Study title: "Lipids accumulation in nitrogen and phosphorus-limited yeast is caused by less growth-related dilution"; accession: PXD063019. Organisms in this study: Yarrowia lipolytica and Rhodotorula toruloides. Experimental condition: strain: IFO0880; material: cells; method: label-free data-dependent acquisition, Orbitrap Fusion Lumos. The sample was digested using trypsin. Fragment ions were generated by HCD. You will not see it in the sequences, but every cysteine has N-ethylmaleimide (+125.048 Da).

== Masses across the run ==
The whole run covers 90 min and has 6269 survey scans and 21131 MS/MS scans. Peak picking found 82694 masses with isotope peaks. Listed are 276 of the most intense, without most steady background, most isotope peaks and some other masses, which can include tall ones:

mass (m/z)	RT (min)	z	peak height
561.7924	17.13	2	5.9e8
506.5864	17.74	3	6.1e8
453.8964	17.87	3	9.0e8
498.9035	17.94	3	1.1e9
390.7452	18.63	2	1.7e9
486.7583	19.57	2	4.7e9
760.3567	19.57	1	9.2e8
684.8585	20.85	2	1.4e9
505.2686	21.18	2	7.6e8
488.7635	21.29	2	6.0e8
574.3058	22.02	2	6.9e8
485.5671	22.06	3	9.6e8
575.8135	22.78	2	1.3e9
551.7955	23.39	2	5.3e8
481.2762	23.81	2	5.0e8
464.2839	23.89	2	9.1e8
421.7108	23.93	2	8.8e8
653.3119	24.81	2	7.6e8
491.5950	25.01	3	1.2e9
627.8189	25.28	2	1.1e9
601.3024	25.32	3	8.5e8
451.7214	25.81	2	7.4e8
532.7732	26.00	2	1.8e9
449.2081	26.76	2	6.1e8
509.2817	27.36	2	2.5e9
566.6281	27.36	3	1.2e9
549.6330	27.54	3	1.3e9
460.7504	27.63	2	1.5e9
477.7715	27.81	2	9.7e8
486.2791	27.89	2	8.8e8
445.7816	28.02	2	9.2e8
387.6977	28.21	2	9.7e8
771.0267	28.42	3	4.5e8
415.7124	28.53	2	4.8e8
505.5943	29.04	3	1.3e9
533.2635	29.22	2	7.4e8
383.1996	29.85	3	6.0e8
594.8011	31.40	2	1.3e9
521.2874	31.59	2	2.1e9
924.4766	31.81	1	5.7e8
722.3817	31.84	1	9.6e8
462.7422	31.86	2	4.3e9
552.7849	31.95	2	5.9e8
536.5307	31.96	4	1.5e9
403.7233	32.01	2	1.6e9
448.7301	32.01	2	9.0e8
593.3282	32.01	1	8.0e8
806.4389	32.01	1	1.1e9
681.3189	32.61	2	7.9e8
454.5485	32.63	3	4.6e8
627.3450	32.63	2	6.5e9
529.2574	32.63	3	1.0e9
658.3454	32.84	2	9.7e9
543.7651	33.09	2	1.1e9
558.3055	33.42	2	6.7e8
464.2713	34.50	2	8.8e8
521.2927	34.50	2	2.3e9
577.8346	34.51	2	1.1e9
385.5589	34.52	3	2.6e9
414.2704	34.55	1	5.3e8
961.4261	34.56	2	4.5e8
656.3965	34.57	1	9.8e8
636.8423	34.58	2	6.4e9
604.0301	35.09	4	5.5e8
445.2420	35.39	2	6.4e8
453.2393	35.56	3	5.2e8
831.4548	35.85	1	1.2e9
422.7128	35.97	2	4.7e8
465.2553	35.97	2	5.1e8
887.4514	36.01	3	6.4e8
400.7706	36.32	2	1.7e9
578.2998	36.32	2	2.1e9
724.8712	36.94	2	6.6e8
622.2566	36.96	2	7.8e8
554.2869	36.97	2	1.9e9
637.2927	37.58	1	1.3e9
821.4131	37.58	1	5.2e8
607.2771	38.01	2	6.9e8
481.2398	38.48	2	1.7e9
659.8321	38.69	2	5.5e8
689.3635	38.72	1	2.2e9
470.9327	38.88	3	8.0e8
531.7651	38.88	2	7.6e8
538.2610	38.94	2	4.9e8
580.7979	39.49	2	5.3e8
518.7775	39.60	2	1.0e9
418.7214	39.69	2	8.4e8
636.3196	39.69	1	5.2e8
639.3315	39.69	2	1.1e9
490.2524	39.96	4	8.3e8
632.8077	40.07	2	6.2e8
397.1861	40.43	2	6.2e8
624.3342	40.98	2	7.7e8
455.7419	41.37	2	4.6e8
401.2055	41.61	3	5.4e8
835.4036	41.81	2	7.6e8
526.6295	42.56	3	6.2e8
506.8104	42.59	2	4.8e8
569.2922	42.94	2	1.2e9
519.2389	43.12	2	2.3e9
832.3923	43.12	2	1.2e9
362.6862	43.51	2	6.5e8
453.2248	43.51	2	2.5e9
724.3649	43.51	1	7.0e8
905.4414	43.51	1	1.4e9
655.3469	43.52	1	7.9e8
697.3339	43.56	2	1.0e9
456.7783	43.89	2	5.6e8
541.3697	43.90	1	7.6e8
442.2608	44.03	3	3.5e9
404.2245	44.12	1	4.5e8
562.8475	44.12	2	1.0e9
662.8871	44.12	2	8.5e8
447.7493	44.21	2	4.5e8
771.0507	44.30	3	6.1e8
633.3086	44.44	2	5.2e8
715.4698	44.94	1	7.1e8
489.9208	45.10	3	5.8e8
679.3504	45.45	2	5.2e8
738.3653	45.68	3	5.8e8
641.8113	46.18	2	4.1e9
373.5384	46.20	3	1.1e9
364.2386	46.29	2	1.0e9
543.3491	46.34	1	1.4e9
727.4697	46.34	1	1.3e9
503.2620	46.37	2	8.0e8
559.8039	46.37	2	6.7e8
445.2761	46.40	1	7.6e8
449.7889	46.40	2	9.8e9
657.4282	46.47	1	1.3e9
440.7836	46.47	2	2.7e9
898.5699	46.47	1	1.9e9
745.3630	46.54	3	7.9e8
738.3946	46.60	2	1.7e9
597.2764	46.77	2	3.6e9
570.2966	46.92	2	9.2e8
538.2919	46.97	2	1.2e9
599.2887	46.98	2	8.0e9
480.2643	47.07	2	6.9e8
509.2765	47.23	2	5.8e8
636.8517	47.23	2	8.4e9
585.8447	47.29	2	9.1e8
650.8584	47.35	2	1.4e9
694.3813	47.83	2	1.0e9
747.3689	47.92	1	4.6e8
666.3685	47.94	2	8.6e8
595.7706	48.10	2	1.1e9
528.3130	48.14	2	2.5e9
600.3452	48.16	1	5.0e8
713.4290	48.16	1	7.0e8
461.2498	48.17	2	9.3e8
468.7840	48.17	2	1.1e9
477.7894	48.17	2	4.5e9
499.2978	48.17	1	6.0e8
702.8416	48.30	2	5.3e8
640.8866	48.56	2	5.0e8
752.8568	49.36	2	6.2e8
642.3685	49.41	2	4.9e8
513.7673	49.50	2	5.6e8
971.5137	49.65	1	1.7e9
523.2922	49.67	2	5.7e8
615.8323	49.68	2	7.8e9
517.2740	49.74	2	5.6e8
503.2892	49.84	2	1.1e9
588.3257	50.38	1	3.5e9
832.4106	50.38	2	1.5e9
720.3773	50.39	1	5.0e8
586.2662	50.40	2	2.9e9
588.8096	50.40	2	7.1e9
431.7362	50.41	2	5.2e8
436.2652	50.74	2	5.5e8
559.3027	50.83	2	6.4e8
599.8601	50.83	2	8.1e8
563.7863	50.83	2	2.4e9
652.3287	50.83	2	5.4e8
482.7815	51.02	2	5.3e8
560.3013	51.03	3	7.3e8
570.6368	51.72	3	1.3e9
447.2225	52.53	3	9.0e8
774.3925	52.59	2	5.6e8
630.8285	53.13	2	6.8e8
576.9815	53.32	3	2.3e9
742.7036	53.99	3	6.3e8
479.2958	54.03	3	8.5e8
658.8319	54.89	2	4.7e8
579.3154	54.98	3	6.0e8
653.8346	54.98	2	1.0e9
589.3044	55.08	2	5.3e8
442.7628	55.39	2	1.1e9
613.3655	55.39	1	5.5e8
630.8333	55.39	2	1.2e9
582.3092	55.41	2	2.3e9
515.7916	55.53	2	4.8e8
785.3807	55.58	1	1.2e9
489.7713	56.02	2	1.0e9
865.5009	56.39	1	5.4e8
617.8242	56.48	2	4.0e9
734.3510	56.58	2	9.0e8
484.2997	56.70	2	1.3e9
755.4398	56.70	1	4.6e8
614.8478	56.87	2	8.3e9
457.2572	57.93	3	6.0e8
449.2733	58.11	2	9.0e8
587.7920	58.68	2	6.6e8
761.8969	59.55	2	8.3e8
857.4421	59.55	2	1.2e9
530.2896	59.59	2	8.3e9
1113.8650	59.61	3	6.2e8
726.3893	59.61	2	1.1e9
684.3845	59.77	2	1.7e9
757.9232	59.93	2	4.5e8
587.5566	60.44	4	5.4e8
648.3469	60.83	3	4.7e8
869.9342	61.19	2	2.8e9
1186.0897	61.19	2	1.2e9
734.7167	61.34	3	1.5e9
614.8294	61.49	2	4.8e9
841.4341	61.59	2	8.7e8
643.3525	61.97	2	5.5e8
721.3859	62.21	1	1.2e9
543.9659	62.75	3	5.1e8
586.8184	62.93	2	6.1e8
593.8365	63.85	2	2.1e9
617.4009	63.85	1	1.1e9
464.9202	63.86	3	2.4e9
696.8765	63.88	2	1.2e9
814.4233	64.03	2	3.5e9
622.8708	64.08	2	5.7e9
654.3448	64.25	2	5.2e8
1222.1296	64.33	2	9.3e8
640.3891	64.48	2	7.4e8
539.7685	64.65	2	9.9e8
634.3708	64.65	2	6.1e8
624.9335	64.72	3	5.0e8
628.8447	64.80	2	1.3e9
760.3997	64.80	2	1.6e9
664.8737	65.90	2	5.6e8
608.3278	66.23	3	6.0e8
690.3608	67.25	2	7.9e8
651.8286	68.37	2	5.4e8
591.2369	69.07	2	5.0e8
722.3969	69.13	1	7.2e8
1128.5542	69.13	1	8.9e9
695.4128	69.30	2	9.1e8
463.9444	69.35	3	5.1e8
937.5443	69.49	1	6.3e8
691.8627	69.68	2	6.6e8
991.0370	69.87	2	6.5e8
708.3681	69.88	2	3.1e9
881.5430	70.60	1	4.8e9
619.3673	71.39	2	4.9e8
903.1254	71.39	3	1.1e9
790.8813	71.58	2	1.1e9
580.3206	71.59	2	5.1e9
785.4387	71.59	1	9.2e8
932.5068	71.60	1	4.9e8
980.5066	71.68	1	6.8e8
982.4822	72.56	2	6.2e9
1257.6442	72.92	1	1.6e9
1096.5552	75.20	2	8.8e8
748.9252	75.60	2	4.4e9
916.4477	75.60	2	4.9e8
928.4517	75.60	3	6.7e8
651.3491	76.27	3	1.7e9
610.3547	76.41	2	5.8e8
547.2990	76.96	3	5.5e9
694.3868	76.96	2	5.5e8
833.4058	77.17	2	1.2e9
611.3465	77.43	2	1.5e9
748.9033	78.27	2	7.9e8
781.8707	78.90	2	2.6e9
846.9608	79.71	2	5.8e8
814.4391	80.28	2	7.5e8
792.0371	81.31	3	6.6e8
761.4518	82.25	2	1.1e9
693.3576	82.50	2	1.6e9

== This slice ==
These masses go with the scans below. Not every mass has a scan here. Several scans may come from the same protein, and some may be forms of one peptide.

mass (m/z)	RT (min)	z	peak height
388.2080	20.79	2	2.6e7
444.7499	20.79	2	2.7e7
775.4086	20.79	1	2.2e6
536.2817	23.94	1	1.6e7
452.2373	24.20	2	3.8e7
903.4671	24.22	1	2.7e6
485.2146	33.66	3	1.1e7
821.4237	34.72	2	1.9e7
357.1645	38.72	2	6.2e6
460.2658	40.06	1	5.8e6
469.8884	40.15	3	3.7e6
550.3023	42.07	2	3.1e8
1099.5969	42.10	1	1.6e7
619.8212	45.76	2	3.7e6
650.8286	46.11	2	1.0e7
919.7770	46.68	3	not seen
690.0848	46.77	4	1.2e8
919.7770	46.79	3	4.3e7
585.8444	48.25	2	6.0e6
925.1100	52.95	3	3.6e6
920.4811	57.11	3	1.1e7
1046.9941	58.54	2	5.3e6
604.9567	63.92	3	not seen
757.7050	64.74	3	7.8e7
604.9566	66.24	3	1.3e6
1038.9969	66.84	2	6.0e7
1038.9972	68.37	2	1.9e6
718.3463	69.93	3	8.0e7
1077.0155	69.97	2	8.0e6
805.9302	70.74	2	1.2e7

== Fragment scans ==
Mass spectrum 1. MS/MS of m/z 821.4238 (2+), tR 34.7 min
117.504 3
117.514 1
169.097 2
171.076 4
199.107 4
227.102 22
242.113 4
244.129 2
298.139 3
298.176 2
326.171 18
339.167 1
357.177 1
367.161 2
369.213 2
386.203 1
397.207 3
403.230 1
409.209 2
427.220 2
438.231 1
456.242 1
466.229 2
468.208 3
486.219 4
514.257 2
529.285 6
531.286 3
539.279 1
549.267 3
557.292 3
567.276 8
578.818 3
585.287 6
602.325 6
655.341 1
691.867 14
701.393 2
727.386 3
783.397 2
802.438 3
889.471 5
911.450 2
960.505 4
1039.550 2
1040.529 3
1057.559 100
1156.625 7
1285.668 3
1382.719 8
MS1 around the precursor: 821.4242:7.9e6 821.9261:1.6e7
Peptide candidates:
1. TSAPEVPASTVAQQQK (0.99)
Assignments:
m/z 403.23: y3+
m/z 531.29: y4+
m/z 602.33: y5+
m/z 701.39: y6+
m/z 802.44: y7+
m/z 889.47: y8+
m/z 960.51: y9+
m/z 1057.56: y10+
m/z 529.29: y10++
m/z 1156.63: y11+
m/z 578.82: y11++
m/z 1285.67: y12+
m/z 1382.72: y13+
m/z 691.87: y13++
m/z 727.39: y14++
m/z 357.18: b4+
m/z 486.22: b5+
m/z 585.29: b6+
m/z 1040.53: b11+
m/z 386.20: y3-NH3+
m/z 514.26: y4-NH3+
m/z 1039.55: y10-H2O+
m/z 171.08: b2-H2O+
m/z 242.11: b3-H2O+
m/z 339.17: b4-H2O+
m/z 468.21: b5-H2O+
m/z 567.28: b6-H2O+
m/z 557.29: a6+
m/z 169.10: internal AP
m/z 199.11: internal PE-CO
m/z 227.10: internal PE
m/z 298.14: internal APE
m/z 326.17: internal PEV
m/z 397.21: internal APEV
m/z 456.24: internal PASTV

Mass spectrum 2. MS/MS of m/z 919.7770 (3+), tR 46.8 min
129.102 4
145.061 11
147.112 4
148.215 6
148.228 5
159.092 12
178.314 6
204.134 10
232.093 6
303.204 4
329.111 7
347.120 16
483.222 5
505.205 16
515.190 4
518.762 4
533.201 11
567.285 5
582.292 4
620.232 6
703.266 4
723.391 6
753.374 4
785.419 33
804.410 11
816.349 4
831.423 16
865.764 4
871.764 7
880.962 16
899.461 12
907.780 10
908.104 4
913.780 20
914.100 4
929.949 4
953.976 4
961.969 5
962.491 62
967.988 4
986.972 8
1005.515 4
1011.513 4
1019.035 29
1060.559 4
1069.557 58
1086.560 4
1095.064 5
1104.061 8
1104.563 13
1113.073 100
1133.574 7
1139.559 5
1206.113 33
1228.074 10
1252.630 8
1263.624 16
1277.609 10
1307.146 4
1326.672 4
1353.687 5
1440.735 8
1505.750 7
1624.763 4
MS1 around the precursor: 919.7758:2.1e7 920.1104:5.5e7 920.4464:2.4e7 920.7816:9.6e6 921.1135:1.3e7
Peptide candidates:
1. SGSDWSTIYVRPTSSPHNPQQEVGK (0.99)
Assignments:
m/z 147.11: y1+
m/z 204.13: y2+
m/z 303.20: y3+
m/z 785.42: y7+
m/z 899.46: y8+
m/z 518.76: y9++
m/z 1133.57: y10+
m/z 567.29: y10++
m/z 1505.75: y14+
m/z 753.37: y14++
m/z 831.42: y15++
m/z 880.96: y16++
m/z 962.49: y17++
m/z 1019.04: y18++
m/z 1069.56: y19++
m/z 1113.07: y20++
m/z 1206.11: y21++
m/z 1263.62: y22++
m/z 1307.15: y23++
m/z 871.76: y23+++
m/z 145.06: b2+
m/z 232.09: b3+
m/z 347.12: b4+
m/z 533.20: b5+
m/z 620.23: b6+
m/z 1624.76: b15+
m/z 929.95: b17++
m/z 986.97: b18++
m/z 1228.07: b22++
m/z 1277.61: b23++
m/z 129.10: y1-H2O+
m/z 953.98: y17-NH3++
m/z 1060.56: y19-H2O++
m/z 1104.06: y20-H2O++
m/z 1104.56: y20-NH3++
m/z 329.11: b4-H2O+
m/z 515.19: b5-H2O+
m/z 703.27: b7-H2O+
m/z 816.35: b8-H2O+
m/z 505.21: a5+
m/z 913.78: parent-H2O+++
m/z 914.10: parent-NH3+++
m/z 483.22: internal PQQE
m/z 582.29: internal PQQEV
m/z 159.09: imm W

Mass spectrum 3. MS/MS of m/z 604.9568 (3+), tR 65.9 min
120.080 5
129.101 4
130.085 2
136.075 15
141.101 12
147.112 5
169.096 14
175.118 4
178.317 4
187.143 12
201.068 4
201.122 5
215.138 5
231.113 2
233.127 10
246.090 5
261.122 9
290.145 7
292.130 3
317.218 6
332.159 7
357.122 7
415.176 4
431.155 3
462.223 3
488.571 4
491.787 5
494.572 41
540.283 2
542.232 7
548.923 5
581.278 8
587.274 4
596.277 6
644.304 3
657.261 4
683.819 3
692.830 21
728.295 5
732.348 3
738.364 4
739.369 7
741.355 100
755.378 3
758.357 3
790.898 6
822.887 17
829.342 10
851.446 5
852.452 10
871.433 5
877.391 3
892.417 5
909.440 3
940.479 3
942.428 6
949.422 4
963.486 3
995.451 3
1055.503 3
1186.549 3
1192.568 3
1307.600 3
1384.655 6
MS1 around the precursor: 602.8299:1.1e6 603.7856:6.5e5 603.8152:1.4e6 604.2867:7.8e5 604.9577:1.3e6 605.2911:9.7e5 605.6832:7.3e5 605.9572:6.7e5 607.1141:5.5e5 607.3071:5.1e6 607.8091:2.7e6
Peptide candidates:
1. APYPPTMLLTADHDDR (0.99)
Assignments:
m/z 175.12: y1+
m/z 290.15: y2+
m/z 542.23: y4+
m/z 657.26: y5+
m/z 728.30: y6+
m/z 829.34: y7+
m/z 415.18: y7++
m/z 942.43: y8+
m/z 1055.50: y9+
m/z 1186.55: y10+
m/z 644.30: y11++
m/z 1384.66: y12+
m/z 692.83: y12++
m/z 741.36: y13++
m/z 494.57: y13+++
m/z 822.89: y14++
m/z 548.92: y14+++
m/z 581.28: y15+++
m/z 169.10: b2+
m/z 332.16: b3+
m/z 758.36: b7+
m/z 871.43: b8+
m/z 683.82: y12-H2O++
m/z 732.35: y13-H2O++
m/z 141.10: a2+
m/z 187.14: internal LT-CO
m/z 215.14: internal LT
m/z 233.13: internal PY-CO
m/z 261.12: internal PY
m/z 540.28: internal PPTML
m/z 136.08: imm Y

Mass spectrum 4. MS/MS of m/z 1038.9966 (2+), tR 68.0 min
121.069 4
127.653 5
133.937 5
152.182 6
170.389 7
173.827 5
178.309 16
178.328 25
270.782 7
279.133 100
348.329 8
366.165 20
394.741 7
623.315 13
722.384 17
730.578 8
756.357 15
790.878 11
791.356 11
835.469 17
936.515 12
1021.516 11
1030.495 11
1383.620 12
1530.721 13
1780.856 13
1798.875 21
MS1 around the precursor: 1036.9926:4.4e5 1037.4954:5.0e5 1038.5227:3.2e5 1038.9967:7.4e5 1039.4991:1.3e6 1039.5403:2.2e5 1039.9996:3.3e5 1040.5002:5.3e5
Peptide candidates:
1. LGESHVVLTGGTDNMSLSPY (0.90)
Assignments:
m/z 279.13: y2+
m/z 366.17: y3+
m/z 623.32: b6+
m/z 722.38: b7+
m/z 835.47: b8+
m/z 936.52: b9+
m/z 756.36: b15++
m/z 1798.88: b18+
m/z 790.88: b16-H2O++
m/z 791.36: b16-NH3++
m/z 1780.86: b18-H2O+
m/z 1030.50: parent-NH3++

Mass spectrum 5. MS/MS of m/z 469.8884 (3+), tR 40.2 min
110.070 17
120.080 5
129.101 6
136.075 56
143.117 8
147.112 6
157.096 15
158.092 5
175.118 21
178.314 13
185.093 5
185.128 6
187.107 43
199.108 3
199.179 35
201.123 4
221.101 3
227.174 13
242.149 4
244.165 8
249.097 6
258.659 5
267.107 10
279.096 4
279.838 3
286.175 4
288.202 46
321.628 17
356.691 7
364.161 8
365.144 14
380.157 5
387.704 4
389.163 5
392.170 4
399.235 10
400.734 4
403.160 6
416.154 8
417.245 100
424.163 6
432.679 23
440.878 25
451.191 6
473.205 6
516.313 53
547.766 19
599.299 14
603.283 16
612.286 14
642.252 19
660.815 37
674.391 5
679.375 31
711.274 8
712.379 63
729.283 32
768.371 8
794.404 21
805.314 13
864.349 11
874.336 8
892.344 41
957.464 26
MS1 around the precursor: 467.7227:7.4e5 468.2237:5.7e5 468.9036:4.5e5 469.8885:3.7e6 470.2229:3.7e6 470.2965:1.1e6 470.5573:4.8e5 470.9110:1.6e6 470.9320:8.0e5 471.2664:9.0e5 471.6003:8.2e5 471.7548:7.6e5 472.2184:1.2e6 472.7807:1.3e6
Peptide candidates: unknown

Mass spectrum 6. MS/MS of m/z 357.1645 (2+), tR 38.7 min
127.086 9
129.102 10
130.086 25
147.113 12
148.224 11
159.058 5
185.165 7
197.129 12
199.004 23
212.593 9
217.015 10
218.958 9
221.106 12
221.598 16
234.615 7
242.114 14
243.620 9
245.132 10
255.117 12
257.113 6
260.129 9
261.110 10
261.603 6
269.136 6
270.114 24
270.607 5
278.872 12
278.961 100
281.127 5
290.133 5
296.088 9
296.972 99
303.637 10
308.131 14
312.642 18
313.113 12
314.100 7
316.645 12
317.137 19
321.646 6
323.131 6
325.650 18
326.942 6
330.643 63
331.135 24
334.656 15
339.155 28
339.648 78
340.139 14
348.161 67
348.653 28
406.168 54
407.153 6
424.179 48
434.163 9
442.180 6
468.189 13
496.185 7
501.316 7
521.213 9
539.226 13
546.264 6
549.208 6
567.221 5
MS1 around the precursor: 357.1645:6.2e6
Peptide candidates: unidentified

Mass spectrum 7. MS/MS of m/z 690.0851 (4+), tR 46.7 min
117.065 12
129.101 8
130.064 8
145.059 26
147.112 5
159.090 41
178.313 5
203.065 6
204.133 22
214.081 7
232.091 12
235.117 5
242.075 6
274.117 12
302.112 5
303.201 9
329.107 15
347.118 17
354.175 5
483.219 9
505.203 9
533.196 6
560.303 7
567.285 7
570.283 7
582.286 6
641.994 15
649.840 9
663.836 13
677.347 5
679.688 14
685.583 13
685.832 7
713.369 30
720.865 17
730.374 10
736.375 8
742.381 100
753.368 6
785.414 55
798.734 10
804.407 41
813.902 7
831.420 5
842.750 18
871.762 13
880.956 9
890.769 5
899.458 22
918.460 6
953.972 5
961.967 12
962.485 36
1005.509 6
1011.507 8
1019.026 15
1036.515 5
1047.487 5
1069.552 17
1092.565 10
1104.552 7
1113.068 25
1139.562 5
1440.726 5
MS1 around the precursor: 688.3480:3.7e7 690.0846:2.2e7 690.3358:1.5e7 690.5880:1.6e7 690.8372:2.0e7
The same neutral mass as scan 2, in a different charge state and at about the same time. Recurring here: that scan's y14++, y15++, y16++, y17++, y18++, y19++, y20++ and y23+++.
Peptide candidates:
1. SGSDWSTIYVRPTSSPHNPQQEVGK (0.99)
Assignments:
m/z 147.11: y1+
m/z 204.13: y2+
m/z 303.20: y3+
m/z 560.30: y5+
m/z 785.41: y7+
m/z 899.46: y8+
m/z 1036.52: y9+
m/z 567.29: y10++
m/z 753.37: y14++
m/z 831.42: y15++
m/z 880.96: y16++
m/z 962.49: y17++
m/z 641.99: y17+++
m/z 1019.03: y18++
m/z 679.69: y18+++
m/z 1069.55: y19++
m/z 713.37: y19+++
m/z 1113.07: y20++
m/z 742.38: y20+++
m/z 804.41: y21+++
m/z 842.75: y22+++
m/z 871.76: y23+++
m/z 890.77: y24+++
m/z 145.06: b2+
m/z 232.09: b3+
m/z 347.12: b4+
m/z 533.20: b5+
m/z 129.10: y1-H2O+
m/z 953.97: y17-NH3++
m/z 1104.55: y20-NH3++
m/z 214.08: b3-H2O+
m/z 329.11: b4-H2O+
m/z 117.07: a2+
m/z 505.20: a5+
m/z 685.58: parent-H2O++++
m/z 685.83: parent-NH3++++
m/z 203.07: internal SD
m/z 235.12: internal PH
m/z 274.12: internal WS
m/z 302.11: internal DW
m/z 354.18: internal PQQ
m/z 483.22: internal PQQE
m/z 582.29: internal PQQEV
m/z 159.09: imm W

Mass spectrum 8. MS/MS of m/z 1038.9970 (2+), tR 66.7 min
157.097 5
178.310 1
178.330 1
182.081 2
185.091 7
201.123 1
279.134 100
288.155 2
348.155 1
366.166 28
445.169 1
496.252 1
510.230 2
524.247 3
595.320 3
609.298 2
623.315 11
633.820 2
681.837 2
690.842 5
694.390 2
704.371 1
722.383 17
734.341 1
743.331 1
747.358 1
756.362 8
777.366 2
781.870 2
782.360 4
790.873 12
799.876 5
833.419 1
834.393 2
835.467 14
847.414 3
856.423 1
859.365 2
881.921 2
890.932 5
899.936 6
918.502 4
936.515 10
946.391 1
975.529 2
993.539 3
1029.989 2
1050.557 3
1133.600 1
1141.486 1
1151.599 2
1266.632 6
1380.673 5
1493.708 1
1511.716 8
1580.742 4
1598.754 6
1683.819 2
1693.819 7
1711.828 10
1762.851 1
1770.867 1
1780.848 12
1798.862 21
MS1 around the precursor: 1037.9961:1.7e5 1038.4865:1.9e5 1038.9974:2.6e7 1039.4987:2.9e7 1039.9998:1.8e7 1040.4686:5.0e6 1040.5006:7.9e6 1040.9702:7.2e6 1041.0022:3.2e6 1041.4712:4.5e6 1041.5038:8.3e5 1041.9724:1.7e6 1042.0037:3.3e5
The same precursor as scan 4. Recurring here: that scan's b6+, b7+, b8+, b9+, b15++, b18+, y2+ and y3+.
Peptide candidates:
1. LGESHVVLTGGTDNMSLSPY (0.99)
Assignments:
m/z 182.08: y1+
m/z 279.13: y2+
m/z 366.17: y3+
m/z 1141.49: y11+
m/z 524.25: b5+
m/z 623.32: b6+
m/z 722.38: b7+
m/z 835.47: b8+
m/z 936.52: b9+
m/z 993.54: b10+
m/z 1050.56: b11+
m/z 1151.60: b12+
m/z 1266.63: b13+
m/z 633.82: b13++
m/z 1380.67: b14+
m/z 690.84: b14++
m/z 1511.72: b15+
m/z 756.36: b15++
m/z 1598.75: b16+
m/z 799.88: b16++
m/z 1711.83: b17+
m/z 856.42: b17++
m/z 1798.86: b18+
m/z 899.94: b18++
m/z 348.16: y3-H2O+
m/z 704.37: b7-H2O+
m/z 918.50: b9-H2O+
m/z 975.53: b10-H2O+
m/z 1133.60: b12-H2O+
m/z 681.84: b14-H2O++
m/z 1493.71: b15-H2O+
m/z 747.36: b15-H2O++
m/z 1580.74: b16-H2O+
m/z 790.87: b16-H2O++
m/z 1693.82: b17-H2O+
m/z 847.41: b17-H2O++
m/z 1780.85: b18-H2O+
m/z 890.93: b18-H2O++
m/z 496.25: a5+
m/z 595.32: a6+
m/z 694.39: a7+
m/z 1770.87: a18+
m/z 1029.99: parent-H2O++
m/z 157.10: internal SP-CO
m/z 185.09: internal SP
m/z 201.12: internal SL
m/z 288.16: internal SLS

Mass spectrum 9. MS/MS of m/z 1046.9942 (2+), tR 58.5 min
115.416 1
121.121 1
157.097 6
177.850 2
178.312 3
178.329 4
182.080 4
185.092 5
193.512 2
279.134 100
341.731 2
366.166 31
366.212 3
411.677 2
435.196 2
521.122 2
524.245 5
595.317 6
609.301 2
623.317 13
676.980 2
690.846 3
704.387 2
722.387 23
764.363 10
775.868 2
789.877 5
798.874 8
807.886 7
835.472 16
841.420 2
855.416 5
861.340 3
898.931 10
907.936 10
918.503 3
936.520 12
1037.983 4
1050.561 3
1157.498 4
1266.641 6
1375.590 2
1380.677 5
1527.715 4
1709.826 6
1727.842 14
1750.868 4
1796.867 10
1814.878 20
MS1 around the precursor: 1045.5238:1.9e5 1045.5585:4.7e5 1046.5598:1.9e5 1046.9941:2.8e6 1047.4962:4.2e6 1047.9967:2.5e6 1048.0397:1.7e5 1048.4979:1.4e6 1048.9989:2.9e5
Against scan 8, the neutral mass is about 15.99 Da heavier. The peaks in common include that scan's b9+, b11+, b13+, b14+, b14++, y1+, y2+ and y3+. Shifted by that mass, divided by the ion's charge: that scan's b15+ to 1527.72, b15++ to 764.36, b16++ to 807.89, b17+ to 1727.84, b18+ to 1814.88.
Peptide candidates:
1. LGESHVVLTGGTDNM(ox)SLSPY (0.99)
Assignments:
m/z 182.08: y1+
m/z 279.13: y2+
m/z 366.17: y3+
m/z 1157.50: y11+
m/z 524.25: b5+
m/z 623.32: b6+
m/z 722.39: b7+
m/z 835.47: b8+
m/z 936.52: b9+
m/z 1050.56: b11+
m/z 1266.64: b13+
m/z 1380.68: b14+
m/z 690.85: b14++
m/z 1527.72: b15+
m/z 764.36: b15++
m/z 807.89: b16++
m/z 1727.84: b17+
m/z 1814.88: b18+
m/z 907.94: b18++
m/z 704.39: b7-H2O+
m/z 918.50: b9-H2O+
m/z 798.87: b16-H2O++
m/z 1709.83: b17-H2O+
m/z 855.42: b17-H2O++
m/z 1750.87: b18-CH4SO+
m/z 1796.87: b18-H2O+
m/z 898.93: b18-H2O++
m/z 1037.98: parent-H2O++
m/z 157.10: internal SP-CO
m/z 185.09: internal SP
m/z 435.20: internal M(ox)SLS

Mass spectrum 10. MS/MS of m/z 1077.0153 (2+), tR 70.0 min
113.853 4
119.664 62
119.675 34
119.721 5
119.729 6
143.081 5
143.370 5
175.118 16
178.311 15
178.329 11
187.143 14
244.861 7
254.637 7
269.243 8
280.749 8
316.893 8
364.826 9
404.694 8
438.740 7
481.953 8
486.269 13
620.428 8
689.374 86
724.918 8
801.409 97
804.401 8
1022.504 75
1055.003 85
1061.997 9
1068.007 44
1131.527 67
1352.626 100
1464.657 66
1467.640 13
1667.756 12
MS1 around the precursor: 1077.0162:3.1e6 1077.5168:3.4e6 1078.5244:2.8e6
Peptide candidates:
1. TLRDSIDTNDAFDAMGLAAR (0.90)
Assignments:
m/z 175.12: y1+
m/z 689.37: y7+
m/z 804.40: y8+
m/z 1022.50: y10+
m/z 1352.63: y13+
m/z 1467.64: y14+
m/z 1667.76: y16+
m/z 486.27: b4+
m/z 801.41: b7+
m/z 1131.53: b10+
m/z 1464.66: b13+
m/z 187.14: a2+
m/z 1068.01: parent-H2O++
m/z 143.08: internal AA

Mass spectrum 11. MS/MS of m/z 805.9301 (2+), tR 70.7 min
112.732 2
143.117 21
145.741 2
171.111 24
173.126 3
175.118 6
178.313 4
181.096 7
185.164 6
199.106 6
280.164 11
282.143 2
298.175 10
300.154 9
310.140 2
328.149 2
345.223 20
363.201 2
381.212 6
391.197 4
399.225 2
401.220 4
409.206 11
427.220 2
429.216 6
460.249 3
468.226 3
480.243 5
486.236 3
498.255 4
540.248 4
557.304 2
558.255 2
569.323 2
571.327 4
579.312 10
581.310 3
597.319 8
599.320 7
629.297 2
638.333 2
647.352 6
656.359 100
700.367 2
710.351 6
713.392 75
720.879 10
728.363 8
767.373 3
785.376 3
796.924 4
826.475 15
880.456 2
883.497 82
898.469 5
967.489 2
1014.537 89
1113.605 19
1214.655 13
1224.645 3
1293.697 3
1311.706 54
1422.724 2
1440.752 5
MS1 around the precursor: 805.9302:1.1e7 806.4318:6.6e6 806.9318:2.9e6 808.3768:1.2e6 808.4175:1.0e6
Peptide candidates:
1. AVEPTVMGIGPVDGIR (0.99)
Assignments:
m/z 175.12: y1+
m/z 345.22: y3+
m/z 460.25: y4+
m/z 713.39: y7+
m/z 826.48: y8+
m/z 883.50: y9+
m/z 1014.54: y10+
m/z 1113.61: y11+
m/z 557.30: y11++
m/z 1214.66: y12+
m/z 1311.71: y13+
m/z 656.36: y13++
m/z 1440.75: y14+
m/z 720.88: y14++
m/z 171.11: b2+
m/z 300.15: b3+
m/z 498.26: b5+
m/z 597.32: b6+
m/z 728.36: b7+
m/z 898.47: b9+
m/z 599.32: y12-NH3++
m/z 1293.70: y13-H2O+
m/z 647.35: y13-H2O++
m/z 282.14: b3-H2O+
m/z 480.24: b5-H2O+
m/z 579.31: b6-H2O+
m/z 710.35: b7-H2O+
m/z 767.37: b8-H2O+
m/z 880.46: b9-H2O+
m/z 143.12: a2+
m/z 569.32: a6+
m/z 700.37: a7+
m/z 796.92: parent-H2O++
m/z 181.10: internal PT-H2O
m/z 199.11: internal PT
m/z 280.16: internal PTV-H2O
m/z 298.18: internal PTV
m/z 310.14: internal EPT-H2O
m/z 328.15: internal EPT
m/z 401.22: internal VMGI
m/z 427.22: internal VEPT
m/z 429.22: internal PTVM
m/z 486.24: internal PTVMG

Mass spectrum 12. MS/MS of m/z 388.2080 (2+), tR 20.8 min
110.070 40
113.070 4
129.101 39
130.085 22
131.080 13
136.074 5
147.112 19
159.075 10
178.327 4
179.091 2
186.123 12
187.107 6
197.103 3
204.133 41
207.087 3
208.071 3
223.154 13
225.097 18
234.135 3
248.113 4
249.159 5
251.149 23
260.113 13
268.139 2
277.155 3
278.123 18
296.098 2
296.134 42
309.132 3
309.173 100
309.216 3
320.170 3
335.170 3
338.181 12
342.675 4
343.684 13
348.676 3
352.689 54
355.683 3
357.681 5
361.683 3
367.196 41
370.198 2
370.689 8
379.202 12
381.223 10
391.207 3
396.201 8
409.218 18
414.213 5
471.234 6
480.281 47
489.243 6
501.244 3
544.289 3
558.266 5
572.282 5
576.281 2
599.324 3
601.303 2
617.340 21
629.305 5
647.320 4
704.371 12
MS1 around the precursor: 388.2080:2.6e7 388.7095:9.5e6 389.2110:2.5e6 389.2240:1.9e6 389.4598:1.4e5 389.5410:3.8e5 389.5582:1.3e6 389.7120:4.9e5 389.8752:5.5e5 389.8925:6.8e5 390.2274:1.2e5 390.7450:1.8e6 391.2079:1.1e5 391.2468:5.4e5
Peptide candidates:
1. ASHLYGK (0.99)
Assignments:
m/z 147.11: y1+
m/z 204.13: y2+
m/z 367.20: y3+
m/z 480.28: y4+
m/z 617.34: y5+
m/z 309.17: y5++
m/z 704.37: y6+
m/z 352.69: y6++
m/z 159.08: b2+
m/z 296.13: b3+
m/z 409.22: b4+
m/z 572.28: b5+
m/z 629.31: b6+
m/z 129.10: y1-H2O+
m/z 130.09: y1-NH3+
m/z 186.12: y2-H2O+
m/z 187.11: y2-NH3+
m/z 343.68: y6-H2O++
m/z 278.12: b3-H2O+
m/z 391.21: b4-H2O+
m/z 131.08: a2+
m/z 268.14: a3+
m/z 381.22: a4+
m/z 544.29: a5+
m/z 601.30: a6+
m/z 379.20: parent-H2O++
m/z 197.10: internal SH-CO
m/z 207.09: internal SH-H2O
m/z 223.15: internal HL-CO
m/z 225.10: internal SH
m/z 249.16: internal LY-CO
m/z 251.15: internal HL
m/z 277.16: internal LY
m/z 320.17: internal SHL-H2O
m/z 338.18: internal SHL
m/z 414.21: internal HLY
m/z 471.23: internal HLYG
m/z 501.24: internal SHLY
m/z 110.07: imm H
m/z 136.07: imm Y

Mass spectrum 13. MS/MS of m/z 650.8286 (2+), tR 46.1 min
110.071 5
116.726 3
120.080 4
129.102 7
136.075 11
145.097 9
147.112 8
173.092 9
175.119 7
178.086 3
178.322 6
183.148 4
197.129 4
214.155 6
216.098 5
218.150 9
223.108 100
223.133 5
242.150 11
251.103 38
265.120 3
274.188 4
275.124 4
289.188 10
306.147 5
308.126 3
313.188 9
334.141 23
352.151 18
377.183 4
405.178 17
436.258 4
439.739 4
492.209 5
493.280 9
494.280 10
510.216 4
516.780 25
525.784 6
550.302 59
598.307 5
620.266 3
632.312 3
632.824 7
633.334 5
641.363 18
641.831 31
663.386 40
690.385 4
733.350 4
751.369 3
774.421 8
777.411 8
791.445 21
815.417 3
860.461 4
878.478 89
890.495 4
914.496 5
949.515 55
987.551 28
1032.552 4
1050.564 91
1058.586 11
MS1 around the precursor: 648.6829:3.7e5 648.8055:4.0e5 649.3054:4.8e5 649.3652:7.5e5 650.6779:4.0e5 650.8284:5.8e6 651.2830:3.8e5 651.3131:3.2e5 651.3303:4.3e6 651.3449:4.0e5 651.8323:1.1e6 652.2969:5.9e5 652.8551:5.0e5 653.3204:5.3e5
Peptide candidates:
1. SYTASQLGGFAAK (0.99)
Assignments:
m/z 147.11: y1+
m/z 218.15: y2+
m/z 289.19: y3+
m/z 436.26: y4+
m/z 493.28: y5+
m/z 550.30: y6+
m/z 663.39: y7+
m/z 791.45: y8+
m/z 878.48: y9+
m/z 439.74: y9++
m/z 949.52: y10+
m/z 1050.56: y11+
m/z 525.78: y11++
m/z 251.10: b2+
m/z 352.15: b3+
m/z 510.22: b5+
m/z 751.37: b7+
m/z 129.10: y1-H2O+
m/z 774.42: y8-NH3+
m/z 860.46: y9-H2O+
m/z 1032.55: y11-H2O+
m/z 516.78: y11-H2O++
m/z 598.31: y12-H2O++
m/z 334.14: b3-H2O+
m/z 405.18: b4-H2O+
m/z 492.21: b5-H2O+
m/z 620.27: b6-H2O+
m/z 733.35: b7-H2O+
m/z 223.11: a2+
m/z 641.83: parent-H2O++
m/z 145.10: internal TA-CO
m/z 173.09: internal TA
m/z 214.16: internal QL-CO
m/z 216.10: internal SQ
m/z 242.15: internal QL
m/z 265.12: internal YT
m/z 120.08: imm F
m/z 136.08: imm Y

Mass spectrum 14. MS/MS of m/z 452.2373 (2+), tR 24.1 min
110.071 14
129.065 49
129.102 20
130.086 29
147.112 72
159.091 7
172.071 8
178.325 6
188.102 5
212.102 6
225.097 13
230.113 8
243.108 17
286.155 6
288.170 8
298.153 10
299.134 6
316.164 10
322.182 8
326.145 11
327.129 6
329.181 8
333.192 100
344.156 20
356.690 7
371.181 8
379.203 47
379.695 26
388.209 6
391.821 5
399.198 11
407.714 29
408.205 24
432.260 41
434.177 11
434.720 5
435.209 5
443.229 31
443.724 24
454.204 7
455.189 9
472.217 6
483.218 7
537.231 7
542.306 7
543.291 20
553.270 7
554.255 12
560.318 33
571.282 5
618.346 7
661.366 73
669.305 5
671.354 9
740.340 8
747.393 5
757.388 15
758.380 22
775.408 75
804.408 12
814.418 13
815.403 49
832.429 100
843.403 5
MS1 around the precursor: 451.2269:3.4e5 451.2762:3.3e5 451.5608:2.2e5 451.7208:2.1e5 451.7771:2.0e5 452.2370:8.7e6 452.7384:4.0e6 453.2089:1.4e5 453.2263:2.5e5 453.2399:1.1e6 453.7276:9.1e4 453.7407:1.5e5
Peptide candidates:
1. AGNTQVWK (0.99)
Assignments:
m/z 147.11: y1+
m/z 333.19: y2+
m/z 432.26: y3+
m/z 560.32: y4+
m/z 661.37: y5+
m/z 775.41: y6+
m/z 388.21: y6++
m/z 832.43: y7+
m/z 129.07: b2+
m/z 243.11: b3+
m/z 344.16: b4+
m/z 472.22: b5+
m/z 571.28: b6+
m/z 129.10: y1-H2O+
m/z 130.09: y1-NH3+
m/z 316.16: y2-NH3+
m/z 542.31: y4-H2O+
m/z 543.29: y4-NH3+
m/z 322.18: y5-H2O++
m/z 758.38: y6-NH3+
m/z 379.20: y6-H2O++
m/z 379.70: y6-NH3++
m/z 814.42: y7-H2O+
m/z 815.40: y7-NH3+
m/z 407.71: y7-H2O++
m/z 408.21: y7-NH3++
m/z 225.10: b3-H2O+
m/z 326.15: b4-H2O+
m/z 327.13: b4-NH3+
m/z 454.20: b5-H2O+
m/z 455.19: b5-NH3+
m/z 553.27: b6-H2O+
m/z 554.26: b6-NH3+
m/z 740.34: b7-NH3+
m/z 443.23: parent-H2O++
m/z 443.72: parent-NH3++
m/z 172.07: internal GN
m/z 212.10: internal TQ-H2O
m/z 230.11: internal TQ
m/z 286.16: internal VW
m/z 329.18: internal TQV
m/z 159.09: imm W

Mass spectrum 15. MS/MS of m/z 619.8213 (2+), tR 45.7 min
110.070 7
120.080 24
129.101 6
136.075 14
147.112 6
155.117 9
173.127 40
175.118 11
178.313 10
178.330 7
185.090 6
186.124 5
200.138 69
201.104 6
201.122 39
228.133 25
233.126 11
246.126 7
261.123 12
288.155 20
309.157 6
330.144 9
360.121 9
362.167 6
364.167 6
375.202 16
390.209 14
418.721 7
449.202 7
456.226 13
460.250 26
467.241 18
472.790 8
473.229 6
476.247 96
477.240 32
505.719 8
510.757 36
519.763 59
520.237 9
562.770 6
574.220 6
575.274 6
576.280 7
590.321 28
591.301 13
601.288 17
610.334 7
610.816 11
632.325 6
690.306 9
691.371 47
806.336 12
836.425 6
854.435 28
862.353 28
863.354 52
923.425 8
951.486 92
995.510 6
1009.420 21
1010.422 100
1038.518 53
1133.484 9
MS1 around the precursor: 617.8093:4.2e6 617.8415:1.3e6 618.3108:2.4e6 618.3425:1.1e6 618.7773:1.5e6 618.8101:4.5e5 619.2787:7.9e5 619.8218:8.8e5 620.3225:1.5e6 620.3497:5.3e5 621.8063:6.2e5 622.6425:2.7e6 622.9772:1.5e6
Peptide candidates:
1. SLSPYTLSGASR (0.99)
Assignments:
m/z 175.12: y1+
m/z 390.21: y4+
m/z 477.24: y5+
m/z 590.32: y6+
m/z 691.37: y7+
m/z 854.44: y8+
m/z 951.49: y9+
m/z 476.25: y9++
m/z 1038.52: y10+
m/z 519.76: y10++
m/z 201.12: b2+
m/z 288.16: b3+
m/z 836.43: y8-H2O+
m/z 467.24: y9-H2O++
m/z 510.76: y10-H2O++
m/z 173.13: a2+
m/z 610.82: parent-H2O++
m/z 185.09: internal SP
m/z 233.13: internal PY-CO
m/z 261.12: internal PY
m/z 362.17: internal PYT
m/z 449.20: internal SPYT
m/z 136.08: imm Y

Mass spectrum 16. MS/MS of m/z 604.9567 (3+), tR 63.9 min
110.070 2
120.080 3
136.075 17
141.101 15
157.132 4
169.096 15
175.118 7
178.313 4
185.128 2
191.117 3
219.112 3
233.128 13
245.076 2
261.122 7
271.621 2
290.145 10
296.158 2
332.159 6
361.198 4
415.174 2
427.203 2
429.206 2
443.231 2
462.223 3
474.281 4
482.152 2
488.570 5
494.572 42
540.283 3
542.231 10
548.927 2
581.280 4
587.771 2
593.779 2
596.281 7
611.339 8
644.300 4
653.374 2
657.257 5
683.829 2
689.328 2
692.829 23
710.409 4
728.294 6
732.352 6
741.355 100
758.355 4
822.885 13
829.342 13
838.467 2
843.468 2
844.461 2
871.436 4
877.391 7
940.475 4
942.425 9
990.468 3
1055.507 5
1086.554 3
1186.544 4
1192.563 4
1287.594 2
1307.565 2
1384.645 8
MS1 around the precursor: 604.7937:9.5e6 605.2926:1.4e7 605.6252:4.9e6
The same precursor as scan 3, but 2 min earlier. Shared peaks include that scan's y11++, y12+, y12++, y13++, y13+++, y14++, y14+++ and y15+++.
Peptide candidates:
1. APYPPTMLLTADHDDR (0.99)
Assignments:
m/z 175.12: y1+
m/z 290.15: y2+
m/z 542.23: y4+
m/z 271.62: y4++
m/z 657.26: y5+
m/z 728.29: y6+
m/z 829.34: y7+
m/z 415.17: y7++
m/z 942.43: y8+
m/z 1055.51: y9+
m/z 1186.54: y10+
m/z 593.78: y10++
m/z 1287.59: y11+
m/z 644.30: y11++
m/z 1384.65: y12+
m/z 692.83: y12++
m/z 741.36: y13++
m/z 494.57: y13+++
m/z 822.89: y14++
m/z 548.93: y14+++
m/z 581.28: y15+++
m/z 169.10: b2+
m/z 332.16: b3+
m/z 758.36: b7+
m/z 871.44: b8+
m/z 683.83: y12-H2O++
m/z 732.35: y13-H2O++
m/z 141.10: a2+
m/z 233.13: internal PY-CO
m/z 261.12: internal PY
m/z 296.16: internal PPT
m/z 427.20: internal PPTM
m/z 443.23: internal PTML
m/z 540.28: internal PPTML
m/z 110.07: imm H
m/z 136.08: imm Y

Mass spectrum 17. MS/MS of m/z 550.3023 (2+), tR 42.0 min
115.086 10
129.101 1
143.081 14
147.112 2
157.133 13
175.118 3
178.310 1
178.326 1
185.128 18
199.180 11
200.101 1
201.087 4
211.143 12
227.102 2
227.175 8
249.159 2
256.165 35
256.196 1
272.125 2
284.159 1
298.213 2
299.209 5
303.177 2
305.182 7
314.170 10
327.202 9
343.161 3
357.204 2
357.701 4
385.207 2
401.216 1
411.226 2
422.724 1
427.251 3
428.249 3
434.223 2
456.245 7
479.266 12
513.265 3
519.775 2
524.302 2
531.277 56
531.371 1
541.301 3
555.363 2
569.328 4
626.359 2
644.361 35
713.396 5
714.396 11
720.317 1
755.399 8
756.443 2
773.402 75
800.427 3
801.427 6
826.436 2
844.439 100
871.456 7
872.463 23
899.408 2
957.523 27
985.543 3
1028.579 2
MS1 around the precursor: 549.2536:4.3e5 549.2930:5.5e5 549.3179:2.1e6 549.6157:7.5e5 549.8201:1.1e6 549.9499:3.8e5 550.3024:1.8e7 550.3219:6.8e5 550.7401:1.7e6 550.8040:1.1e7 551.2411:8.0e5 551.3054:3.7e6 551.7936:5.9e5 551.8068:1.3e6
Peptide candidates:
1. AALAELPEGTK (0.99)
Assignments:
m/z 147.11: y1+
m/z 305.18: y3+
m/z 434.22: y4+
m/z 531.28: y5+
m/z 644.36: y6+
m/z 773.40: y7+
m/z 844.44: y8+
m/z 422.72: y8++
m/z 957.52: y9+
m/z 479.27: y9++
m/z 143.08: b2+
m/z 256.17: b3+
m/z 327.20: b4+
m/z 456.25: b5+
m/z 569.33: b6+
m/z 129.10: y1-H2O+
m/z 513.27: y5-H2O+
m/z 314.17: y6-NH3++
m/z 755.40: y7-H2O+
m/z 826.44: y8-H2O+
m/z 115.09: a2+
m/z 299.21: a4+
m/z 428.25: a5+
m/z 541.30: parent-H2O++
m/z 157.13: internal AL-CO
m/z 185.13: internal AL
m/z 201.09: internal AE
m/z 211.14: internal LP
m/z 227.10: internal PE
m/z 385.21: internal ALAE
m/z 411.23: internal AELP
m/z 427.25: internal LAEL

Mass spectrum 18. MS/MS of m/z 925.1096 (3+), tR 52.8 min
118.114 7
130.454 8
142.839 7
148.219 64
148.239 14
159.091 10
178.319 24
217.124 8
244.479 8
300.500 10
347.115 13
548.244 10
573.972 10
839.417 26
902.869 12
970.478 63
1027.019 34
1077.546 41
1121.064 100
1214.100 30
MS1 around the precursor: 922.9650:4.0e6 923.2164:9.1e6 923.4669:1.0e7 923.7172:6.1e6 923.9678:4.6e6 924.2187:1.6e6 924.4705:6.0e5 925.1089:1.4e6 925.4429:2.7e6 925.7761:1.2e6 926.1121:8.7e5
Peptide candidates:
1. SGSDWSTIYVRPTSSPH(ox)NPQQEVGK (0.30)
Assignments:
m/z 839.42: y15++
m/z 970.48: y17++
m/z 1027.02: y18++
m/z 1077.55: y19++
m/z 1121.06: y20++
m/z 1214.10: y21++
m/z 347.12: b4+
m/z 159.09: imm W

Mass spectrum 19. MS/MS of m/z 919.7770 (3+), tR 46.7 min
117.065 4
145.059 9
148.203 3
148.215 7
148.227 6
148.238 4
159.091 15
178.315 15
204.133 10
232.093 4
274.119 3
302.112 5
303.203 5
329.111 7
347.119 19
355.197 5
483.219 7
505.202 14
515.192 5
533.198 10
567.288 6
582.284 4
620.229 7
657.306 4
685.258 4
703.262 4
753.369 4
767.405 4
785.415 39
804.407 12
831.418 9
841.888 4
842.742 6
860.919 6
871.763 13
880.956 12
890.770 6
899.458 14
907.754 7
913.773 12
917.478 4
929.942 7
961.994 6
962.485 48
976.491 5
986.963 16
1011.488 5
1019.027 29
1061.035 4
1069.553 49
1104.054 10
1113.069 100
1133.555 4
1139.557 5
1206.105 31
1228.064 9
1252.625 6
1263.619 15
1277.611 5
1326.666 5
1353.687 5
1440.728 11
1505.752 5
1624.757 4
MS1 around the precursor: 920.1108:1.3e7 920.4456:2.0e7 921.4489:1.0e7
Same precursor as scan 2 and at about the same time. Recurring here: that scan's y16++, y17++, y18++, y19++, y20++, y21++, y22++ and y23+++.
Peptide candidates:
1. SGSDWSTIYVRPTSSPHNPQQEVGK (0.99)
Assignments:
m/z 204.13: y2+
m/z 303.20: y3+
m/z 785.42: y7+
m/z 899.46: y8+
m/z 1133.56: y10+
m/z 567.29: y10++
m/z 753.37: y14++
m/z 831.42: y15++
m/z 880.96: y16++
m/z 962.49: y17++
m/z 1019.03: y18++
m/z 1069.55: y19++
m/z 1113.07: y20++
m/z 1206.11: y21++
m/z 1263.62: y22++
m/z 871.76: y23+++
m/z 890.77: y24+++
m/z 145.06: b2+
m/z 232.09: b3+
m/z 347.12: b4+
m/z 533.20: b5+
m/z 620.23: b6+
m/z 1624.76: b15+
m/z 929.94: b17++
m/z 986.96: b18++
m/z 1228.06: b22++
m/z 1277.61: b23++
m/z 767.41: y7-H2O+
m/z 1061.04: y19-NH3++
m/z 1104.05: y20-H2O++
m/z 329.11: b4-H2O+
m/z 515.19: b5-H2O+
m/z 703.26: b7-H2O+
m/z 117.07: a2+
m/z 505.20: a5+
m/z 913.77: parent-H2O+++
m/z 274.12: internal WS
m/z 302.11: internal DW
m/z 483.22: internal PQQE
m/z 582.28: internal PQQEV
m/z 159.09: imm W

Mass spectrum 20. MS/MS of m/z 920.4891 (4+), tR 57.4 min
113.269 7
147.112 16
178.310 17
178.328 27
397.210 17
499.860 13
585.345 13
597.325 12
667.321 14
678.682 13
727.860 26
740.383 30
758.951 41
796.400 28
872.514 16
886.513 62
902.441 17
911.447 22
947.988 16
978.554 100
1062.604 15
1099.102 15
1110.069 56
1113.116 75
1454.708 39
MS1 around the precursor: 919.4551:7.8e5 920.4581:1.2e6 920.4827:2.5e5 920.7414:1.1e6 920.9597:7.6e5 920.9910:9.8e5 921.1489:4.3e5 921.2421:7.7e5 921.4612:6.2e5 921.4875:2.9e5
Peptide candidates:
1. RLLRPSVGLPSPATAPSAPSPATPSAAQSTSQSIYSK (0.60)
Assignments:
m/z 147.11: y1+
m/z 397.21: y3+
m/z 597.33: y5+
m/z 1454.71: y14+
m/z 727.86: y14++
m/z 758.95: b15++
m/z 886.51: b18++
m/z 978.55: b20++
m/z 1062.60: b22++
m/z 1113.12: b23++

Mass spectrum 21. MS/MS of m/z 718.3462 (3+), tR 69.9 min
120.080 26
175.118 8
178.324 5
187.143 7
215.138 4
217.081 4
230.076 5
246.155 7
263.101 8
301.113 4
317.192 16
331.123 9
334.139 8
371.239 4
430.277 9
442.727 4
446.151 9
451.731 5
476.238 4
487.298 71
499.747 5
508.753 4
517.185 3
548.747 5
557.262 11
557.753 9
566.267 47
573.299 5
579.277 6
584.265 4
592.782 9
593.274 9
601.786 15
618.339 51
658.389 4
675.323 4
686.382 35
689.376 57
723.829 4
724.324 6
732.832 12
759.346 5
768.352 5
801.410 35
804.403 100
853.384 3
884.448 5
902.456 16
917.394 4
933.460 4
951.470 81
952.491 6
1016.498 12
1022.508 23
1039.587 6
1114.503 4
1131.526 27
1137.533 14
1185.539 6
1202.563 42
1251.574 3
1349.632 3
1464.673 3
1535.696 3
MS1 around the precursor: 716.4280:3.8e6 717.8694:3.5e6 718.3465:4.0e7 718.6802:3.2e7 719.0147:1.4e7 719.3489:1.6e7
The same neutral mass as scan 10, at another charge and at about the same time. The peaks in common include scan 10's b7+, b10+, y1+, y7+, y8+ and y10+.
Peptide candidates:
1. TLRDSIDTNDAFDAMGLAAR (0.99)
Assignments:
m/z 175.12: y1+
m/z 246.16: y2+
m/z 317.19: y3+
m/z 430.28: y4+
m/z 487.30: y5+
m/z 618.34: y6+
m/z 689.38: y7+
m/z 804.40: y8+
m/z 951.47: y9+
m/z 476.24: y9++
m/z 1022.51: y10+
m/z 1137.53: y11+
m/z 1251.57: y12+
m/z 215.14: b2+
m/z 371.24: b3+
m/z 573.30: b5+
m/z 686.38: b6+
m/z 801.41: b7+
m/z 902.46: b8+
m/z 451.73: b8++
m/z 1016.50: b9+
m/z 508.75: b9++
m/z 1131.53: b10+
m/z 566.27: b10++
m/z 1202.56: b11+
m/z 601.79: b11++
m/z 1349.63: b12+
m/z 675.32: b12++
m/z 732.83: b13++
m/z 1535.70: b14+
m/z 768.35: b14++
m/z 933.46: y9-H2O+
m/z 884.45: b8-H2O+
m/z 442.73: b8-H2O++
m/z 499.75: b9-H2O++
m/z 1114.50: b10-NH3+
m/z 557.26: b10-H2O++
m/z 557.75: b10-NH3++
m/z 1185.54: b11-NH3+
m/z 592.78: b11-H2O++
m/z 593.27: b11-NH3++
m/z 723.83: b13-H2O++
m/z 724.32: b13-NH3++
m/z 759.35: b14-H2O++
m/z 853.38: b16-H2O++
m/z 187.14: a2+
m/z 658.39: a6+
m/z 217.08: internal DT
m/z 230.08: internal ND
m/z 263.10: internal FD
m/z 301.11: internal NDA
m/z 331.12: internal DTN
m/z 334.14: internal DAF
m/z 446.15: internal DTND
m/z 120.08: imm F

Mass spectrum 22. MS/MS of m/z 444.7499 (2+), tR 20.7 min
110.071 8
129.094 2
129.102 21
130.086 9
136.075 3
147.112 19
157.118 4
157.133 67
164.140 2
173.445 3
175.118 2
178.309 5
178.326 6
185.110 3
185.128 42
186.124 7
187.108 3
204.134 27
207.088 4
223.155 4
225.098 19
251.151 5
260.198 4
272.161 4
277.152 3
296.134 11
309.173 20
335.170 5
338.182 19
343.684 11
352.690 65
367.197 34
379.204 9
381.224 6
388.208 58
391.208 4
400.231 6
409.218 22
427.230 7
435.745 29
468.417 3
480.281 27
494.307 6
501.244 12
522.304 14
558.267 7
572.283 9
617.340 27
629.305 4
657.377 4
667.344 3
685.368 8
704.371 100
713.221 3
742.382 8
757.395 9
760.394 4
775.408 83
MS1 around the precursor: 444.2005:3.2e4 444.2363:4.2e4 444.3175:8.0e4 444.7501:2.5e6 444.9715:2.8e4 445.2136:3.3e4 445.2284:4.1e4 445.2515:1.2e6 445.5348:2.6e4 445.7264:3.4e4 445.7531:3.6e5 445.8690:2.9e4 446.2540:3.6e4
Relative to scan 12, the neutral mass is about 113.08 Da heavier. The two peak together, so the shorter may have broken off the longer in the ion source. Shared peaks include scan 12's y1+, y2+, y3+, y4+, y5+, y5++, y6+ and y6++. Shifted by that mass: that scan's b2+ to 272.16 (b3+ here), b3+ to 409.22 (b4+ here), b4+ to 522.30 (b5+ here), b5+ to 685.37 (b6+ here), b6+ to 742.38 (b7+ here).
Peptide candidates:
1. LASHLYGK (0.99)
Assignments:
m/z 147.11: y1+
m/z 204.13: y2+
m/z 367.20: y3+
m/z 480.28: y4+
m/z 617.34: y5+
m/z 309.17: y5++
m/z 704.37: y6+
m/z 352.69: y6++
m/z 775.41: y7+
m/z 388.21: y7++
m/z 185.13: b2+
m/z 272.16: b3+
m/z 409.22: b4+
m/z 522.30: b5+
m/z 685.37: b6+
m/z 742.38: b7+
m/z 129.10: y1-H2O+
m/z 130.09: y1-NH3+
m/z 186.12: y2-H2O+
m/z 187.11: y2-NH3+
m/z 343.68: y6-H2O++
m/z 757.40: y7-H2O+
m/z 379.20: y7-H2O++
m/z 391.21: b4-H2O+
m/z 157.13: a2+
m/z 381.22: a4+
m/z 494.31: a5+
m/z 435.75: parent-H2O++
m/z 207.09: internal SH-H2O
m/z 223.16: internal HL-CO
m/z 225.10: internal SH
m/z 251.15: internal HL
m/z 277.15: internal LY
m/z 296.13: internal ASH
m/z 338.18: internal SHL
m/z 501.24: internal SHLY
m/z 110.07: imm H
m/z 136.08: imm Y

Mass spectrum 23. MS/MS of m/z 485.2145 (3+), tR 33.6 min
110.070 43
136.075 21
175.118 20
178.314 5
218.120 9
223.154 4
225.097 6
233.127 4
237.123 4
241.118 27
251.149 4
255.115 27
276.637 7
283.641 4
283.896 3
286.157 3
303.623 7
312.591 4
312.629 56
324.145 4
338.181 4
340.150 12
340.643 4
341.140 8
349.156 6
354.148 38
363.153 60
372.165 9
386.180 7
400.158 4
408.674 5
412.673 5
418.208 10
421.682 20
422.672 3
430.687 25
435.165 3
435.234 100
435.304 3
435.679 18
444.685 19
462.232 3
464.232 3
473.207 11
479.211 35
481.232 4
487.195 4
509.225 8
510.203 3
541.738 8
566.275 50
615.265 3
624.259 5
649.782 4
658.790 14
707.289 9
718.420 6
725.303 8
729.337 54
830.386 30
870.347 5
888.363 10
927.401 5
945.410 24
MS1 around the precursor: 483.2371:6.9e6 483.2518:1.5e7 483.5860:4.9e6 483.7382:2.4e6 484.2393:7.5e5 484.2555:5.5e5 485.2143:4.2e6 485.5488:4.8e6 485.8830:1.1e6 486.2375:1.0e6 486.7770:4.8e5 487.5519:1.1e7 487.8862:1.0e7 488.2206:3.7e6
Peptide candidates:
1. HSFHDTYMPYR (0.99)
Assignments:
m/z 175.12: y1+
m/z 338.18: y2+
m/z 435.23: y3+
m/z 218.12: y3++
m/z 566.28: y4+
m/z 283.64: y4++
m/z 729.34: y5+
m/z 830.39: y6+
m/z 945.41: y7+
m/z 473.21: y7++
m/z 541.74: y8++
m/z 615.27: y9++
m/z 658.79: y10++
m/z 225.10: b2+
m/z 372.17: b3+
m/z 509.23: b4+
m/z 255.12: b4++
m/z 312.63: b5++
m/z 725.30: b6+
m/z 363.15: b6++
m/z 888.36: b7+
m/z 444.69: b7++
m/z 510.20: b8++
m/z 418.21: y3-NH3+
m/z 927.40: y7-H2O+
m/z 649.78: y10-H2O++
m/z 303.62: b5-H2O++
m/z 707.29: b6-H2O+
m/z 354.15: b6-H2O++
m/z 870.35: b7-H2O+
m/z 435.68: b7-H2O++
m/z 481.23: a4+
m/z 479.21: parent-H2O+++
m/z 400.16: internal FHD
m/z 487.20: internal SFHD
m/z 110.07: imm H
m/z 136.08: imm Y

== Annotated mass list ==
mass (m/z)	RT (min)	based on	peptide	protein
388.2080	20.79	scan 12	ASHLYGK	Clathrin heavy chain (A0A0K3CHW1)
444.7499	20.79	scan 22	LASHLYGK	Clathrin heavy chain (A0A0K3CHW1)
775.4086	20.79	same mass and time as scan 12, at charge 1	ASHLYGK	Clathrin heavy chain (A0A0K3CHW1)
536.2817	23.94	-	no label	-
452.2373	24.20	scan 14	AGNTQVWK	Clathrin heavy chain (A0A0K3CHW1)
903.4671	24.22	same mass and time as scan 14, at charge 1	AGNTQVWK	Clathrin heavy chain (A0A0K3CHW1)
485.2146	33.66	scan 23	HSFHDTYMPYR	Clathrin heavy chain (A0A0K3CHW1)
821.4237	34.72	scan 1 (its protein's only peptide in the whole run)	TSAPEVPASTVAQQQK	BY PROTMAP: gi|472581616|gb|EMS19344.1| expansin family protein [Rhodosporidium toruloides NP11] gi|647403033|emb|CDR49207.1| RHTO0S24e00716g1_1 [Rhodosporidium toruloides] (A0A0K3CK29) (rests on one peptide)
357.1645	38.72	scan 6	no label	-
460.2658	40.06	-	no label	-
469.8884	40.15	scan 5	no label	-
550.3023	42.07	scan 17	AALAELPEGTK	Thiolase, N-terminal domain-domain containing protein (A0A2T0AIH1)
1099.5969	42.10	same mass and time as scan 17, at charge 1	AALAELPEGTK	Thiolase, N-terminal domain-domain containing protein (A0A2T0AIH1)
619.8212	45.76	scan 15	SLSPYTLSGASR	Thiolase, N-terminal domain-domain containing protein (A0A2T0AIH1)
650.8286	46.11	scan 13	SYTASQLGGFAAK	Thiolase, N-terminal domain-domain containing protein (A0A2T0AIH1)
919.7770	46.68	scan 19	SGSDWSTIYVRPTSSPHNPQQEVGK	Prolyl endopeptidase (A0A2T0AB22)
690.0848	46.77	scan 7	SGSDWSTIYVRPTSSPHNPQQEVGK	Prolyl endopeptidase (A0A2T0AB22)
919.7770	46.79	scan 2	SGSDWSTIYVRPTSSPHNPQQEVGK	Prolyl endopeptidase (A0A2T0AB22)
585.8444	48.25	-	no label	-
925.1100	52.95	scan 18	SGSDWSTIYVRPTSSPH(ox)NPQQEVGK (only a guess)	Prolyl endopeptidase (A0A2T0AB22), if the peptide is right
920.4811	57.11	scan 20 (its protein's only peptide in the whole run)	RLLRPSVGLPSPATAPSAPSPATPSAAQSTSQSIYSK (uncertain)	Nineteen complex-related protein 2-domain containing protein (A0A0K3CRN3), if the peptide is right (rests on one peptide)
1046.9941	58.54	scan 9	LGESHVVLTGGTDNM(ox)SLSPY	Thiolase, N-terminal domain-domain containing protein (A0A2T0AIH1)
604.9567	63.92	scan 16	APYPPTMLLTADHDDR	Prolyl endopeptidase (A0A2T0AB22)
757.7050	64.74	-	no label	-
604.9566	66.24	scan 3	APYPPTMLLTADHDDR	Prolyl endopeptidase (A0A2T0AB22)
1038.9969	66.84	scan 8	LGESHVVLTGGTDNMSLSPY	Thiolase, N-terminal domain-domain containing protein (A0A2T0AIH1)
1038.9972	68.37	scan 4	LGESHVVLTGGTDNMSLSPY	Thiolase, N-terminal domain-domain containing protein (A0A2T0AIH1)
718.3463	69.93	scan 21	TLRDSIDTNDAFDAMGLAAR	Clathrin heavy chain (A0A0K3CHW1)
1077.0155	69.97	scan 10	TLRDSIDTNDAFDAMGLAAR	Clathrin heavy chain (A0A0K3CHW1)
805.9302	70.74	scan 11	AVEPTVMGIGPVDGIR	Thiolase, N-terminal domain-domain containing protein (A0A2T0AIH1)

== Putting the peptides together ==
- Scans 2, 3, 7, 16 and 19: 2 peptides of Prolyl endopeptidase (AAT19DRAFT_14232, A0A2T0AB22). These scans cover residues 213-237 and 717-732 of its 796 residues. Scan 18 may belong here too.
- Scans 4, 8, 9, 11, 13, 15 and 17: 5 peptides of Thiolase, N-terminal domain-domain containing protein (AAT19DRAFT_8885, A0A2T0AIH1). These scans cover residues 23-46, 104-130 and 287-302 of its 397 residues.
- Scans 10, 12, 14, 21, 22 and 23: 5 peptides of Clathrin heavy chain (FGENESH: predicted gene_5.177, A0A0K3CHW1). These scans cover residues 1260-1267, 1492-1511, 1523-1530 and 1602-1612 of its 1662 residues.